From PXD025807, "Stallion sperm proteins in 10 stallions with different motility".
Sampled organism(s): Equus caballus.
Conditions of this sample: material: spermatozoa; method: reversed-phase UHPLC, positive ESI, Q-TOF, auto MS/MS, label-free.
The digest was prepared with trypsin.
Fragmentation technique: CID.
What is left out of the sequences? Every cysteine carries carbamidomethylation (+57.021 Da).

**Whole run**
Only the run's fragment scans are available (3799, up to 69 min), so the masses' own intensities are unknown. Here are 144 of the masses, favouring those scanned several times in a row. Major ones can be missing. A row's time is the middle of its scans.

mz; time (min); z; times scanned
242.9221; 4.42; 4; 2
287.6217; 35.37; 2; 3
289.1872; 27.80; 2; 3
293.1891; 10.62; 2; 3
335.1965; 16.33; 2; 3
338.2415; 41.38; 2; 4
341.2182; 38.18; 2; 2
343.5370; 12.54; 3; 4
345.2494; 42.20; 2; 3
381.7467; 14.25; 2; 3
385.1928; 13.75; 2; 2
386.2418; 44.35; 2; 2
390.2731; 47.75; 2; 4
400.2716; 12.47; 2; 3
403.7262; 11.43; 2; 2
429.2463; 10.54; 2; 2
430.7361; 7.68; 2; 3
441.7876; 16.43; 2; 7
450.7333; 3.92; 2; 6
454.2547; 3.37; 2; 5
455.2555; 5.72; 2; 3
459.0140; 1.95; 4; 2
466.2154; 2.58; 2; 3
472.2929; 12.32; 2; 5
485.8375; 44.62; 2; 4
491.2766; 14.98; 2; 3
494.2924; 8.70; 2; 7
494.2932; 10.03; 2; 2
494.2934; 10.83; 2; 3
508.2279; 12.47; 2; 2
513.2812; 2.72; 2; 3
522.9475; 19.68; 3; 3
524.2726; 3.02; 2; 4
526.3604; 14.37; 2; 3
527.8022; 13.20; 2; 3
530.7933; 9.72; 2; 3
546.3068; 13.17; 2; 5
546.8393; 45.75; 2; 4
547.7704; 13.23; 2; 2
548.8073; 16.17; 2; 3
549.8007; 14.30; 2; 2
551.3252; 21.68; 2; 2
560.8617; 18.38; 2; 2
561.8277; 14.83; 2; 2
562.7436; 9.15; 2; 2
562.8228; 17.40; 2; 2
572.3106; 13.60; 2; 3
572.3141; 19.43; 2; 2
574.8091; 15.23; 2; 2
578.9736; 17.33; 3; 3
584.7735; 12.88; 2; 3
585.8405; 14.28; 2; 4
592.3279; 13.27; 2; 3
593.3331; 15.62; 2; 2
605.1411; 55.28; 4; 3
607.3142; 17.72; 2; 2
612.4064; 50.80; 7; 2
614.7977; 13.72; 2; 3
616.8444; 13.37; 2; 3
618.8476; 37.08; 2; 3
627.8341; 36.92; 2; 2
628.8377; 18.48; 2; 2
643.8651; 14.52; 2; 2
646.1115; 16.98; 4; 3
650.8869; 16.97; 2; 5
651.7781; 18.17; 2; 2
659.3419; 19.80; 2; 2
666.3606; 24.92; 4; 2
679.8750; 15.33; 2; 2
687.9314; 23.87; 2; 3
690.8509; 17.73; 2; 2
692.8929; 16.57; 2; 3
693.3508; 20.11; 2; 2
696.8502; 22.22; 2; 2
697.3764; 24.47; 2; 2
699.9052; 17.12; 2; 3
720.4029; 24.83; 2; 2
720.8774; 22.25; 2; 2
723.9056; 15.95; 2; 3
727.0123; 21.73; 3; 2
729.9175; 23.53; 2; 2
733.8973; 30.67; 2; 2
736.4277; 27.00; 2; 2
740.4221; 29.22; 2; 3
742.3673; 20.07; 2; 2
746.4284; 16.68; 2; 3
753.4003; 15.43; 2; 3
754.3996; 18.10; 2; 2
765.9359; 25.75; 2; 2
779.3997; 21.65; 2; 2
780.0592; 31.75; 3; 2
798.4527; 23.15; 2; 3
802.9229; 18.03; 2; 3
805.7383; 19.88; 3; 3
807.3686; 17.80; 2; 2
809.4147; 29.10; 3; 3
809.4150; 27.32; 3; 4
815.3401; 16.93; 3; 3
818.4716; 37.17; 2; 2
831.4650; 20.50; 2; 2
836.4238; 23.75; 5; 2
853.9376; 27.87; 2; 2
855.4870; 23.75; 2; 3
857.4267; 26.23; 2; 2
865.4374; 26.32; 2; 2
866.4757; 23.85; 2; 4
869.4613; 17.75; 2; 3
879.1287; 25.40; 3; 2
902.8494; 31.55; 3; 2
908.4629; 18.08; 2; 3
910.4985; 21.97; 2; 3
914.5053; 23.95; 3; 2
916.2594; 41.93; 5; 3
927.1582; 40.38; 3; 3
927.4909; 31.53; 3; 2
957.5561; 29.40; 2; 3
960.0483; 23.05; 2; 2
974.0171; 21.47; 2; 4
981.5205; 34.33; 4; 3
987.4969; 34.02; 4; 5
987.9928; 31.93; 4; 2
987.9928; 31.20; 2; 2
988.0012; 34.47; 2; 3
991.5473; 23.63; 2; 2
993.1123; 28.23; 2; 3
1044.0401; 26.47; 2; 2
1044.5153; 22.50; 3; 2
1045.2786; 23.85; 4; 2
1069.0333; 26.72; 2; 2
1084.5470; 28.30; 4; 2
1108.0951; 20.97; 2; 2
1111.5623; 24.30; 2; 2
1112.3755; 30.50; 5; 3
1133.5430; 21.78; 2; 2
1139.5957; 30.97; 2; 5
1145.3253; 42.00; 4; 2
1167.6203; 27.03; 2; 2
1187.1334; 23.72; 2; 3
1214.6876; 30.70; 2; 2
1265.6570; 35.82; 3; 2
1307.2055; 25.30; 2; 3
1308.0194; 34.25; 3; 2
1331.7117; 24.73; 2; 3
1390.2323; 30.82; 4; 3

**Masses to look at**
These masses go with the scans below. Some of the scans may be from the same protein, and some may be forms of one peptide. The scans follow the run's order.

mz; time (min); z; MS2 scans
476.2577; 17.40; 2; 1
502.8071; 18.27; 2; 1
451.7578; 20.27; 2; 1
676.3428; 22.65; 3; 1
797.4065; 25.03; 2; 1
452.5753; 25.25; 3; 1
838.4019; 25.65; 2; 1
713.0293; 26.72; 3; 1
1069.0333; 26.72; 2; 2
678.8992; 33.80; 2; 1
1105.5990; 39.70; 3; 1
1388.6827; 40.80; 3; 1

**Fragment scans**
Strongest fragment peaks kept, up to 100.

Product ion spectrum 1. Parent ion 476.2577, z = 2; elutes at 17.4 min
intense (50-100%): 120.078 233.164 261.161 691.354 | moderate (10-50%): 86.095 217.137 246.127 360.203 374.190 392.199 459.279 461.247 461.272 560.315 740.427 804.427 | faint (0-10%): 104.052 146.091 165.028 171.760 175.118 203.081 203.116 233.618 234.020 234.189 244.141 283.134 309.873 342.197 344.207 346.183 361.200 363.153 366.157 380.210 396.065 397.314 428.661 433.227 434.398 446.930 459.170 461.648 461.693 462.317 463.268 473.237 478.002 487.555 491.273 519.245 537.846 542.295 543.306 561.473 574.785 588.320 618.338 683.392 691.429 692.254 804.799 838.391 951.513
Interpretation: FLMVTGQR
Est. probability: 99%
Runners-up: nothing close
Assigned peaks:
  86.095 imm L/I
  104.052 imm M
  120.078 imm F
  175.118 y1+
  233.164 a2+
  261.161 b2+
  346.183 y6++
  360.203 y3+
  374.190 b3-H2O+
  392.199 b3+
  461.247 y4+
  491.273 b4+
  542.295 y5-H2O+
  560.315 y5+
  691.354 y6+
  804.427 y7+
  951.513 precursor+

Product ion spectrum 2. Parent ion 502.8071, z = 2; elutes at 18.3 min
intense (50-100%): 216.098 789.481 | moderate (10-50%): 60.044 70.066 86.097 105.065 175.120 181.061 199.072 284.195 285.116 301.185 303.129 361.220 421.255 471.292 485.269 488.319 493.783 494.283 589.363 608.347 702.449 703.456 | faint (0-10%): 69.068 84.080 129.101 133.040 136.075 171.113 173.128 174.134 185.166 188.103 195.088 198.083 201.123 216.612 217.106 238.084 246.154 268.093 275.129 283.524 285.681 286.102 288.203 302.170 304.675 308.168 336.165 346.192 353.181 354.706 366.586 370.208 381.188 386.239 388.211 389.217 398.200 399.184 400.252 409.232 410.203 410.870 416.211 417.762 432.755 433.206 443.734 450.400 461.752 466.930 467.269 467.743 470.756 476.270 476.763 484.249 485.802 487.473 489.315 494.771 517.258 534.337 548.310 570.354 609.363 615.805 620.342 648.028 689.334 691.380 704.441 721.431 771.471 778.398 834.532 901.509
Interpretation: KSSLLTSLR
Est. probability: 95%
Runners-up: nothing close
Assigned peaks:
  60.044 imm S
  84.080 imm K-NH3
  86.097 imm L/I
  175.120 y1+
  288.203 y2+
  302.170 internal-LTS
  386.239 y7-H2O++
  589.363 y5+
  702.449 y6+
  771.471 y7-H2O+
  789.481 y7+
Looks chimeric with: GLILHGLPGK [z=2] - b2+ 171.113, b3+ 284.195, y3+ 301.185, y5+ 471.292, b5+ 534.337, y6+ 608.347, b7+ 704.441, y7+ 721.431

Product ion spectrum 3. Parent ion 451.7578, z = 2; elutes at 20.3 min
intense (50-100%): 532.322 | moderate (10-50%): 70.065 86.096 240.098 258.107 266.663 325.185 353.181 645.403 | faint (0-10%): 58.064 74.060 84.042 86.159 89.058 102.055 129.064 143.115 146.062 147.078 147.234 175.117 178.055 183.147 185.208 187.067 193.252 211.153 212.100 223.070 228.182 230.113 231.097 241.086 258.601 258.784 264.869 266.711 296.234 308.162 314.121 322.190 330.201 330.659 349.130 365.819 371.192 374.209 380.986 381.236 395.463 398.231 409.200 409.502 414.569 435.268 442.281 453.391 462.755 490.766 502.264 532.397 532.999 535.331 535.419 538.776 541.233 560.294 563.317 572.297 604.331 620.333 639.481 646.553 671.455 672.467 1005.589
Interpretation: EQLPIFR
Est. probability: 98%
Runners-up: nothing close
Assigned peaks:
  70.065 imm P
  86.096 imm L/I
  102.055 a1+
  175.117 y1+
  230.113 a2+
  240.098 b2-H2O+
  258.107 b2+
  266.663 y4++
  353.181 b3-H2O+
  371.192 b3+
  435.268 y3+
  532.322 y4+
  563.317 b5-H2O+
  645.403 y5+

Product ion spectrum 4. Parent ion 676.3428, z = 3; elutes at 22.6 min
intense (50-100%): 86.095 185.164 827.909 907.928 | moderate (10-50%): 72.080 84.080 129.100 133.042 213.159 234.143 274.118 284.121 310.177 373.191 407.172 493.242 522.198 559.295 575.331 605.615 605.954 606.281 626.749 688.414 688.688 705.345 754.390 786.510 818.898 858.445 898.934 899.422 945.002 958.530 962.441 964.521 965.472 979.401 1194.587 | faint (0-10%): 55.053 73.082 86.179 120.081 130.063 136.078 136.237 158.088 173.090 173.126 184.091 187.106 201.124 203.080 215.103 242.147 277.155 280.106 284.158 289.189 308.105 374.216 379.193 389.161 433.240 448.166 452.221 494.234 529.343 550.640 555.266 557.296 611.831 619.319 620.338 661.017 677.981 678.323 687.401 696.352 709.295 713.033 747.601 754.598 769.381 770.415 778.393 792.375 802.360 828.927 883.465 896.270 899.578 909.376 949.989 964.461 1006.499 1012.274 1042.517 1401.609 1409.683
Interpretation: VICFVDVSTLTAEDKDSK
Est. probability: 90%
Runners-up: nothing close
Assigned peaks:
  72.080 imm V
  84.080 imm K-NH3
  86.095 imm L/I
  120.081 imm F
  133.042 imm C(cam)
  173.090 internal-TA
  185.164 a2+
  187.106 internal-VS
  213.159 b2+
  215.103 internal-VD
  234.143 y2+
  308.105 internal-CF
  373.191 b3+
  407.172 internal-CFV
  522.198 internal-CFVD
  605.615 y16+++
  619.319 b5+
  754.390 y14++
  792.375 y7+
  818.898 y15-H2O++
  827.909 y15++
  898.934 y16-H2O++
  899.422 y16-NH3++
  907.928 y16++
  964.461 y17++
  1006.499 y9+
  1194.587 y11+

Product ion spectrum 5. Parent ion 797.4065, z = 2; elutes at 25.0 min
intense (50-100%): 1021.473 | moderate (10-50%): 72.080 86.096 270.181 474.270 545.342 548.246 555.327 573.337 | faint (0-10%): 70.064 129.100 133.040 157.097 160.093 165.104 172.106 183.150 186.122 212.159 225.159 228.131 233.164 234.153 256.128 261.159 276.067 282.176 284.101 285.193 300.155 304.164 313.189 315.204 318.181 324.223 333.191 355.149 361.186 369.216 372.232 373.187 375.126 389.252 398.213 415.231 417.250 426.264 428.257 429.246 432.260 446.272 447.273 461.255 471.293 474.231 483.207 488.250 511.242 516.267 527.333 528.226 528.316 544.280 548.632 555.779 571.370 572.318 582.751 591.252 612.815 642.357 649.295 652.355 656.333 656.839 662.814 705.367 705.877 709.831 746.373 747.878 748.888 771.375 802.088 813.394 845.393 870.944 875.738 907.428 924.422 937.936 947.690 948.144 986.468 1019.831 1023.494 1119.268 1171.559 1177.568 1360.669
Interpretation: GVLFGVPGAFTPGCSK
Est. probability: 99%
Runners-up: nothing close
Assigned peaks:
  70.064 imm P
  72.080 imm V
  86.096 imm L/I
  129.100 a2+
  157.097 b2+
  233.164 internal-LF-CO
  256.128 internal-TPG
  261.159 internal-LF
  270.181 b3+
  304.164 internal-FGV
  318.181 internal-LFG
  373.187 internal-PGAF
  389.252 a4+
  417.250 b4+
  446.272 a5+
  474.231 internal-PGAFT
  474.270 b5+
  511.242 y10++
  545.342 a6+
  548.246 y5+
  555.327 b6-H2O+
  573.337 b6+
  649.295 y6+
  662.814 y13++
  924.422 y9+
  1021.473 y10+
  1177.568 y12+
  1360.669 b14+

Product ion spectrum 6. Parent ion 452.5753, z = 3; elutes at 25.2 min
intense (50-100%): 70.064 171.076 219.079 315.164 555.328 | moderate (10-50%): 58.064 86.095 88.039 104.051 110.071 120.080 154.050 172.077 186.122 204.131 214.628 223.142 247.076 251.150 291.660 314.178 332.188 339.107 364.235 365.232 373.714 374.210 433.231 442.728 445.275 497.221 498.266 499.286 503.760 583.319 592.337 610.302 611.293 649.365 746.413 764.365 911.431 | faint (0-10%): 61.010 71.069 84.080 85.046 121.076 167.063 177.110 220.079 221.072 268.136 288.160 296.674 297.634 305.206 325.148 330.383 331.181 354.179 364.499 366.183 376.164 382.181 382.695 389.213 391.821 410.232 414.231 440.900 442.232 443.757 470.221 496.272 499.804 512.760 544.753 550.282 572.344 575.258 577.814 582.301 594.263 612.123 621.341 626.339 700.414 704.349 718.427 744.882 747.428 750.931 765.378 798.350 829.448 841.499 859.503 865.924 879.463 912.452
Interpretation: DMLHLPGFLQGK
Est. probability: 99%
Runners-up: nothing close
Assigned peaks:
  70.064 imm P
  71.069 imm P M+1
  84.080 imm K-NH3
  86.095 imm L/I
  88.039 a1+
  104.051 imm M
  110.071 imm H
  120.080 imm F
  186.122 y2-H2O+
  204.131 y2+
  214.628 y4-NH3++
  219.079 a2+
  223.142 y4++
  247.076 b2+
  251.150 internal-LH
  288.160 y5-NH3++
  296.674 y5++
  315.164 y3-NH3+
  332.188 y3+
  354.179 b6++
  364.235 internal-LHL
  373.714 y7++
  382.695 b7++
  389.213 internal-FLQ
  414.231 y11+++
  445.275 y4+
  497.221 b4+
  503.760 b9-H2O++
  512.760 b9++
  555.328 y10++
  582.301 a5+
  592.337 y5+
  610.302 b5+
  649.365 y6+
  746.413 y7+
  764.365 b7+
  859.503 y8+
  911.431 b8+

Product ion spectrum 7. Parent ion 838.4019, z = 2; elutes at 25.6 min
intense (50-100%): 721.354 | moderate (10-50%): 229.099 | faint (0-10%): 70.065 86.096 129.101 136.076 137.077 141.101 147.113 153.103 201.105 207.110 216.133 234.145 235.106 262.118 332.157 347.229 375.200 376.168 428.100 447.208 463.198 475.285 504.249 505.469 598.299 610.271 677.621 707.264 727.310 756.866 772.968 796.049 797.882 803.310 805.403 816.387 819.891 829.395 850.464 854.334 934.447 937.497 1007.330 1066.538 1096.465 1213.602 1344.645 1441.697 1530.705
Interpretation: YAPMFESDFIQISK
Est. probability: 99%
Runners-up: nothing close
Assigned peaks:
  70.065 imm P
  86.096 imm L/I
  129.101 y1-H2O+
  136.076 imm Y
  147.113 y1+
  201.105 internal-PM-CO
  207.110 a2+
  216.133 y2-H2O+
  229.099 internal-PM
  234.145 y2+
  235.106 b2+
  332.157 b3+
  347.229 y3+
  376.168 internal-PMF
  447.208 internal-APMF
  463.198 b4+
  475.285 y4+
  598.299 y10-H2O++
  610.271 b5+
  707.264 internal-PMFESD
  721.354 y12++
  756.866 y13++
  829.395 precursor-H2O++
  850.464 y7+
  937.497 y8+
  1066.538 y9+
  1213.602 y10+
  1344.645 y11+
  1441.697 y12+

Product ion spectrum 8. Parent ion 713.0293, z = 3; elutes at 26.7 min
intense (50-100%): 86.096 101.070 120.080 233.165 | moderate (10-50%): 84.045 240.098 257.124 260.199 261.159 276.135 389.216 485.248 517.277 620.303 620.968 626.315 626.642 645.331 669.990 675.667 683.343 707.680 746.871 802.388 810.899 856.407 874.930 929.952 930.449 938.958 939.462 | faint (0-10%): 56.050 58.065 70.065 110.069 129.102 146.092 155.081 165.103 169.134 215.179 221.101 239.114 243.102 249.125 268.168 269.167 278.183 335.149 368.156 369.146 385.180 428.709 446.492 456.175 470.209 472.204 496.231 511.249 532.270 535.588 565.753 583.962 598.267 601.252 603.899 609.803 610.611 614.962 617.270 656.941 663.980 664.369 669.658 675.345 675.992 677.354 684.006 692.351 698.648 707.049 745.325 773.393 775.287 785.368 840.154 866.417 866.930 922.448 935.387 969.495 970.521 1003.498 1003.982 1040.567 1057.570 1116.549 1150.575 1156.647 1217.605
Interpretation: LFQQQQFTFIAALEHCR
Est. probability: 99%
Runners-up: nothing close
Assigned peaks:
  84.045 imm E-H2O
  86.096 imm L/I
  101.070 imm Q
  110.069 imm H
  120.080 imm F
  233.165 a2+
  249.125 internal-FT
  257.124 internal-QQ
  261.159 b2+
  276.135 internal-FQ
  335.149 y2+
  385.180 internal-QQQ
  389.216 b3+
  428.709 y7++
  472.204 y3+
  485.248 y8++
  517.277 b4+
  601.252 y4+
  645.331 b5+
  746.871 y12++
  773.393 b6+
  785.368 y6+
  802.388 y13-NH3++
  810.899 y13++
  856.407 y7+
  866.417 y14-NH3++
  874.930 y14++
  929.952 y15-H2O++
  930.449 y15-NH3++
  938.958 y15++
  939.462 y15++ M+1
  969.495 y8+
  1003.498 b8-H2O+
  1003.982 y16-NH3++
  1116.549 y9+
  1150.575 b9-H2O+
  1217.605 y10+

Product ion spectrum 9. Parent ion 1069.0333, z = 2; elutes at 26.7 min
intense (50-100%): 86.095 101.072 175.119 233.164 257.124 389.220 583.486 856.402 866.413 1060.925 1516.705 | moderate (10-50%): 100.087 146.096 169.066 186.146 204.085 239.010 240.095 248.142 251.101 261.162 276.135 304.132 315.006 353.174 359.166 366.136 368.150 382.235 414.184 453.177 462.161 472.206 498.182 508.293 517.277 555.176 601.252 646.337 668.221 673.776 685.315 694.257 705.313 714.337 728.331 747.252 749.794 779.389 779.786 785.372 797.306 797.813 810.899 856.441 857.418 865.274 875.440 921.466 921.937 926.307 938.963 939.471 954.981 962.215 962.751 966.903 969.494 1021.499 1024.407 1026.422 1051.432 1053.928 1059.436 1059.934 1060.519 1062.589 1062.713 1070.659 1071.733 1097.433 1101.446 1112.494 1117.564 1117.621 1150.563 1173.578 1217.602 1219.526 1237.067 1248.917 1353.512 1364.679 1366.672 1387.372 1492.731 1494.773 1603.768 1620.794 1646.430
The same neutral mass as scan 8, in a different charge state and at about the same time. The peaks in common include that scan's y3+, y4+, y6+, y7+, y8+, y10+, y13++ and y15++.
Interpretation: LFQQQQFTFIAALEHCR
Est. probability: 99%
Runners-up: nothing close
Assigned peaks:
  86.095 imm L/I
  101.072 imm Q
  175.119 y1+
  233.164 a2+
  261.162 b2+
  389.220 b3+
  472.206 y3+
  517.277 b4+
  601.252 y4+
  714.337 y5+
  785.372 y6+
  810.899 y13++
  856.402 y7+
  866.413 y14-NH3++
  938.963 y15++
  939.471 y15++ M+1
  969.494 y8+
  1021.499 b8+
  1060.519 precursor-NH3++
  1150.563 b9-H2O+
  1217.602 y10+
  1364.679 y11+
  1492.731 y12+
  1603.768 y13-NH3+
  1620.794 y13+

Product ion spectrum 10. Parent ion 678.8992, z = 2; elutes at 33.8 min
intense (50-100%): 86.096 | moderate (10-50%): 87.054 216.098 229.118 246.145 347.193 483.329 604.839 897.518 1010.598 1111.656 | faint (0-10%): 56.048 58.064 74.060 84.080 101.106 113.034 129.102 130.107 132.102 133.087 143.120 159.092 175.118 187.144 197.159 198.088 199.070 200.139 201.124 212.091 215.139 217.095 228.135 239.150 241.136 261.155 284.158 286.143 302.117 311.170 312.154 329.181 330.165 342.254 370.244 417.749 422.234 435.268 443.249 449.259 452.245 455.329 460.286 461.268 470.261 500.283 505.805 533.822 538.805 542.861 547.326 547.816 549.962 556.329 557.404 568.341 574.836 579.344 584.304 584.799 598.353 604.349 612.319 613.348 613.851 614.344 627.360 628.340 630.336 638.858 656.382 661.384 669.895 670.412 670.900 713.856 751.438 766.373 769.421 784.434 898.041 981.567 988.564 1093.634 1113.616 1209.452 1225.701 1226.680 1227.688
Interpretation: KQLLDWLLTNL
Est. probability: 99%
Runners-up: nothing close
Assigned peaks:
  74.060 imm T
  84.080 imm K-NH3
  86.096 imm L/I
  87.054 imm N
  101.106 a1+
  132.102 y1+
  159.092 imm W
  187.144 internal-LT-CO
  198.088 internal-TN-H2O
  215.139 internal-LT
  216.098 internal-TN
  228.135 y2-H2O+
  229.118 y2-NH3+
  239.150 b2-H2O+
  246.145 y2+
  329.181 y3-H2O+
  330.165 y3-NH3+
  342.254 a3+
  347.193 y3+
  370.244 b3+
  443.249 y4-NH3+
  449.259 b7++
  470.261 internal-QLLD
  483.329 b4+
  505.805 b8++
  547.326 b9-H2O++
  547.816 b9-NH3++
  556.329 b9++
  598.353 b5+
  604.349 b10-H2O++
  604.839 b10-NH3++
  613.348 b10++
  669.895 precursor-H2O++
  784.434 b6+
  897.518 b7+
  1010.598 b8+
  1093.634 b9-H2O+
  1111.656 b9+
  1225.701 b10+

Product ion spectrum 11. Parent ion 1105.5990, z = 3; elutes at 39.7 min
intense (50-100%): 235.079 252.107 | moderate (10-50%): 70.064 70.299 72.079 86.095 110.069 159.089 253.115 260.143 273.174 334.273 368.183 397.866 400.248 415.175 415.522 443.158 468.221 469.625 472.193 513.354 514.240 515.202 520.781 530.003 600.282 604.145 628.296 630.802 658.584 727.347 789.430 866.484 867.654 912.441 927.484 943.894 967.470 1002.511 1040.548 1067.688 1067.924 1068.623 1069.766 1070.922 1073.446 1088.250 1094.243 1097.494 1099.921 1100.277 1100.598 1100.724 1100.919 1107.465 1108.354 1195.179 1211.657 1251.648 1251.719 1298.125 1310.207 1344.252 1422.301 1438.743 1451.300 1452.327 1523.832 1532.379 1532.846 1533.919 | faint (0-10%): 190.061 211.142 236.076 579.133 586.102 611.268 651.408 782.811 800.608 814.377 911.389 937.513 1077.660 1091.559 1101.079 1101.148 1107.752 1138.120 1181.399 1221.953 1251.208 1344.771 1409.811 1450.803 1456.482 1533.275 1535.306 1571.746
Interpretation: NHYGGVVSLIPIVLDLMKEWIAHSEKLPR
Est. probability: 90%
Runners-up: nothing close
Assigned peaks:
  70.064 imm P
  72.079 imm V
  86.095 imm L/I
  110.069 imm H
  159.089 imm W
  235.079 b2-NH3+
  252.107 b2+
  415.175 b3+
  472.193 b4+
  513.354 y4+
  520.781 b10++
  600.282 a6+
  611.268 b6-NH3+
  628.296 b6+
  651.408 internal-PIVLDL
  727.347 b7+
  789.430 b15++
  814.377 b8+
  866.484 y7+
  927.484 b9+
  937.513 y8+
  1040.548 b10+
  1099.921 precursor-NH3+++
  1138.120 y19++
  1251.208 y21++
  1251.719 y21++ M+1
  1344.252 y23++
  1422.301 y25++
  1450.803 y26++
  1523.832 y27-NH3++
  1532.379 y27++

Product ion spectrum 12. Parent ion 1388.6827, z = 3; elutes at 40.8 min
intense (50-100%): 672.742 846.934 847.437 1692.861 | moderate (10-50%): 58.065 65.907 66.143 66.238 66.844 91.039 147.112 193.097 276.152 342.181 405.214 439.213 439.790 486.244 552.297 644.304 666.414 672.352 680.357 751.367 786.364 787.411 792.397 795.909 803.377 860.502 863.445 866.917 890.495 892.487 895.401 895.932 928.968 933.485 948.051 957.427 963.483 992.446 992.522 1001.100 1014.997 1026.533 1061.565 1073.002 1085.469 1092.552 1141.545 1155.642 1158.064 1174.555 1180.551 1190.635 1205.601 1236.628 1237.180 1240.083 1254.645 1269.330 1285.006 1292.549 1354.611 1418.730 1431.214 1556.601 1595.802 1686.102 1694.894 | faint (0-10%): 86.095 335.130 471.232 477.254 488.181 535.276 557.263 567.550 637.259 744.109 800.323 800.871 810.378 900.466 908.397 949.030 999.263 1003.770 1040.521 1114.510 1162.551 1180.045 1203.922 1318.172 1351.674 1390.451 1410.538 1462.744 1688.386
Interpretation: GYNKAVDWWALGVLIYEMAAGYPPFFADQPIQIYEK
Est. probability: 90%
Runners-up: nothing close
Assigned peaks:
  86.095 imm L/I
  147.112 y1+
  193.097 a2+
  276.152 y2+
  335.130 b3+
  342.181 internal-PPF
  405.214 internal-QIY
  439.213 y3+
  535.276 y4-NH3+
  552.297 y4+
  644.304 b11-NH3++
  680.357 y5+
  787.411 b14++
  846.934 y14++
  847.437 y14++ M+1
  890.495 y7+
  1158.064 y20++
  1174.555 b10-NH3+
  1236.628 b22++
  1351.674 y11+
  1595.802 y13+
  1692.861 y14+

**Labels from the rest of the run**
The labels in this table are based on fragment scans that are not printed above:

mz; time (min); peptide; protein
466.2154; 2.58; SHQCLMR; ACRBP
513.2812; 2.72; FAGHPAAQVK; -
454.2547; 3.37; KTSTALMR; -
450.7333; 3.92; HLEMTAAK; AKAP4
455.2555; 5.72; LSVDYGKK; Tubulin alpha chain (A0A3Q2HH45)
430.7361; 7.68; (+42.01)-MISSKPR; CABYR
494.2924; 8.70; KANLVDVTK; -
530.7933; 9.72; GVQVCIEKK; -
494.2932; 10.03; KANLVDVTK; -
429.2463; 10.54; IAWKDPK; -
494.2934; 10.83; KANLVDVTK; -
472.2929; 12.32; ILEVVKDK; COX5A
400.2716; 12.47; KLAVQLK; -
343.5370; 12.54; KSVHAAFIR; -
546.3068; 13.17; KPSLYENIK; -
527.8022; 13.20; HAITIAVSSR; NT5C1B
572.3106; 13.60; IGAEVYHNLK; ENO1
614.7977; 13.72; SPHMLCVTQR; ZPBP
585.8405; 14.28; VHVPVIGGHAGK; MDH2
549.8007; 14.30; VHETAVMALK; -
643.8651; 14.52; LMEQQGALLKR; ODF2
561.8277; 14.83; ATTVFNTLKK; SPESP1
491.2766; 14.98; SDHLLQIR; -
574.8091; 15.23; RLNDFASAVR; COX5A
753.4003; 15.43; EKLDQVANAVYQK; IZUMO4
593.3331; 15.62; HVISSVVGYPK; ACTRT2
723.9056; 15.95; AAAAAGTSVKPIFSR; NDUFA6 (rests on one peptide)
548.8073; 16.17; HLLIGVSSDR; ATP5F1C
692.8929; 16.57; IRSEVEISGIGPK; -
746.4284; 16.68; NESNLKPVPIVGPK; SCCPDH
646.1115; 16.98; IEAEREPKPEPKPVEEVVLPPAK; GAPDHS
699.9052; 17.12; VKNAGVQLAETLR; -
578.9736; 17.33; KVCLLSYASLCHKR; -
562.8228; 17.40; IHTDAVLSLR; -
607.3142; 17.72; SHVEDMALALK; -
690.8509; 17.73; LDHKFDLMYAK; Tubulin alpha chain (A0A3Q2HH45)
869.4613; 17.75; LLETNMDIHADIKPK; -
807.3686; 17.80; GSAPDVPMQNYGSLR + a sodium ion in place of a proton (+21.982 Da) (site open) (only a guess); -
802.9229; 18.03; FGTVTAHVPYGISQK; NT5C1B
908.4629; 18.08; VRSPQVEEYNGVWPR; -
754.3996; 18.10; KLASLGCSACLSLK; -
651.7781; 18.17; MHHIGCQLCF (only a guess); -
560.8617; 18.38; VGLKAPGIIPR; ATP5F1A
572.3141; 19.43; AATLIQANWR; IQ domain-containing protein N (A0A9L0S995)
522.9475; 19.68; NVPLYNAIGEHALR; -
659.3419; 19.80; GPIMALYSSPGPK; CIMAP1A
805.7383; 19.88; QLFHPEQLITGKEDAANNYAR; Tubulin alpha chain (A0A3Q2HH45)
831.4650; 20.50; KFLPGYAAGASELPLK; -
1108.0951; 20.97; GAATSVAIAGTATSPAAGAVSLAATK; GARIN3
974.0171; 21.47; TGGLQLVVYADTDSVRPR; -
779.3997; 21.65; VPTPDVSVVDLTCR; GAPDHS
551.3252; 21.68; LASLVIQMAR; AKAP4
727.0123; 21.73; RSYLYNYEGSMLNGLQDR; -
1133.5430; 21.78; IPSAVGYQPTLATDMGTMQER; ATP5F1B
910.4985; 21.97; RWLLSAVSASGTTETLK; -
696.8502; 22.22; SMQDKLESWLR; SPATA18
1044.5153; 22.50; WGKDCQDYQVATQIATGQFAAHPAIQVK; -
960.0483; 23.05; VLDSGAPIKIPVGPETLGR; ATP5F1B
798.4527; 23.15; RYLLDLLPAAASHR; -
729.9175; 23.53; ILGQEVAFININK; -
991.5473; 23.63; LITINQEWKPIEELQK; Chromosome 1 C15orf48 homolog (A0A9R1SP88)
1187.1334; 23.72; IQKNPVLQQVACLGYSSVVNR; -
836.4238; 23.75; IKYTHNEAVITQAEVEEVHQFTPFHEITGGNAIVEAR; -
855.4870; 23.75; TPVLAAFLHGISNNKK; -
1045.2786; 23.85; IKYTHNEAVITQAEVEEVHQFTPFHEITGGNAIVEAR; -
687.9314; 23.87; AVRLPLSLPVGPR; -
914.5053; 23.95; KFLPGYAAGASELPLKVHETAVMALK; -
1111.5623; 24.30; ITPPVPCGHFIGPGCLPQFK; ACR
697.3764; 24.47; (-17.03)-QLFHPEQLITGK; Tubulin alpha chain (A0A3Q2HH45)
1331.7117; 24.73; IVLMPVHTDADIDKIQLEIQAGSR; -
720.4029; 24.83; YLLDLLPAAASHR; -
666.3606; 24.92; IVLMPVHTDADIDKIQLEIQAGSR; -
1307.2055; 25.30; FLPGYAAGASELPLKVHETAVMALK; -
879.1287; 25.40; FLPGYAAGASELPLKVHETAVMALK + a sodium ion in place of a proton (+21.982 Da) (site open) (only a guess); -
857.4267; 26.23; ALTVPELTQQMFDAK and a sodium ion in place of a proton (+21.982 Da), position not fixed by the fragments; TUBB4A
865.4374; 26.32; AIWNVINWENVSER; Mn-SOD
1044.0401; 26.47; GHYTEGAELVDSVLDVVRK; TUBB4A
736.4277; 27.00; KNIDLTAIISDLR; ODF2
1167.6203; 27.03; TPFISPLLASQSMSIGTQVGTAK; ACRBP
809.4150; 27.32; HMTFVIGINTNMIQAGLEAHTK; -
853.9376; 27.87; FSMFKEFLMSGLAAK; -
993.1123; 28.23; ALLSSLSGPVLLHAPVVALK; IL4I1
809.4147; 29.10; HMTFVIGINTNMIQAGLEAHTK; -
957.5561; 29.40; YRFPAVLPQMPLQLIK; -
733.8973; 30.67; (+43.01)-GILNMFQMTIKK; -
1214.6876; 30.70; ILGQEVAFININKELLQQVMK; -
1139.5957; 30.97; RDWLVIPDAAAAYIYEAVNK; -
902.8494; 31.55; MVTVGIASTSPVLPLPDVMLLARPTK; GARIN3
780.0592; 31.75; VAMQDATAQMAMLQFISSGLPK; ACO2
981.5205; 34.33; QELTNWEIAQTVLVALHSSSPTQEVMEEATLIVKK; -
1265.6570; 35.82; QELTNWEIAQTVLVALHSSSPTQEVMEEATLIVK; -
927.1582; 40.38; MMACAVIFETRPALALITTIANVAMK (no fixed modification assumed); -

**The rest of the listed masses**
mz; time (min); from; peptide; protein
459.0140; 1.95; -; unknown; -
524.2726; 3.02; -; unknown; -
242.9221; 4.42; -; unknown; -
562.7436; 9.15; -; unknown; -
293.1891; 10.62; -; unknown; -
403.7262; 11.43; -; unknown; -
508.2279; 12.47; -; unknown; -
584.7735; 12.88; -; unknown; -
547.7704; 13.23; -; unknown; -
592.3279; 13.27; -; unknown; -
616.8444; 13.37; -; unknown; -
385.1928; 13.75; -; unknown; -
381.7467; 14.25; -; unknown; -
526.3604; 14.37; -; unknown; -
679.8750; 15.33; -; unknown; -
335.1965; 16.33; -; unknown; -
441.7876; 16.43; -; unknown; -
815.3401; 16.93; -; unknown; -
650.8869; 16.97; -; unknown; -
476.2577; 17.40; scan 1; FLMVTGQR; HSPB9
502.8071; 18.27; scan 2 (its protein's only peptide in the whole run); KSSLLTSLR; CCDC170 (rests on one peptide)
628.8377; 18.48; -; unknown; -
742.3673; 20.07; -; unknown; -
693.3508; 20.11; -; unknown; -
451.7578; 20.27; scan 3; EQLPIFR; TFAM
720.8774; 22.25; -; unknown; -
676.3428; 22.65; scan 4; VICFVDVSTLTAEDKDSK; AKAP4
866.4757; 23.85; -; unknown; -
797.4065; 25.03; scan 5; GVLFGVPGAFTPGCSK; Peroxiredoxin-5 (A0A9L0TGT9)
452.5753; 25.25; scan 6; DMLHLPGFLQGK; TMEM190
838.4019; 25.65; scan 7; YAPMFESDFIQISK; GARIN3
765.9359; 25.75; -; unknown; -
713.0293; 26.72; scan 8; LFQQQQFTFIAALEHCR; SPACA9
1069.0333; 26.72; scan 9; LFQQQQFTFIAALEHCR; SPACA9
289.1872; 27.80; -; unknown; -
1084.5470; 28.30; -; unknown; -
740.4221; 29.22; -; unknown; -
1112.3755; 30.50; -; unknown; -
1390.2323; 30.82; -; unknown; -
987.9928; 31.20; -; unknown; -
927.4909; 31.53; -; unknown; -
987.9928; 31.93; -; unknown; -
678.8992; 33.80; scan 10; KQLLDWLLTNL; AKAP4
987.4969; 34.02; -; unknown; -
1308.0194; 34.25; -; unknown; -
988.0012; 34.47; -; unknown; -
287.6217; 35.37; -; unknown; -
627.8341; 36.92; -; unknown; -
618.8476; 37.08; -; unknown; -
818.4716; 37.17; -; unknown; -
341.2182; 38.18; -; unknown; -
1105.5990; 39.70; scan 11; NHYGGVVSLIPIVLDLMKEWIAHSEKLPR; SPACA9
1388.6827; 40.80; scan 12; GYNKAVDWWALGVLIYEMAAGYPPFFADQPIQIYEK; PRKACA
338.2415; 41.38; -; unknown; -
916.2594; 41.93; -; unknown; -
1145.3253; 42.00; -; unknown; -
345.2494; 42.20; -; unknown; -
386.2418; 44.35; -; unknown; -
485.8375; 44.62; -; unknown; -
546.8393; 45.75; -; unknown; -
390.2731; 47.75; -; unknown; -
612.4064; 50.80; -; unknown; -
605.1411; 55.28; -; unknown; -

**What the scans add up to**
- Scans 4 and 10: 2 peptides of A-kinase anchoring protein 4 (AKAP4, F6Y5Z4). These scans cover residues 33-50 and 838-848 of its 848 residues.
- Scans 8, 9 and 11: 2 peptides of Sperm acrosome associated 9 (SPACA9, A0A5F5Q2M0). These scans cover residues 17-33 and 132-160 of its 168 residues.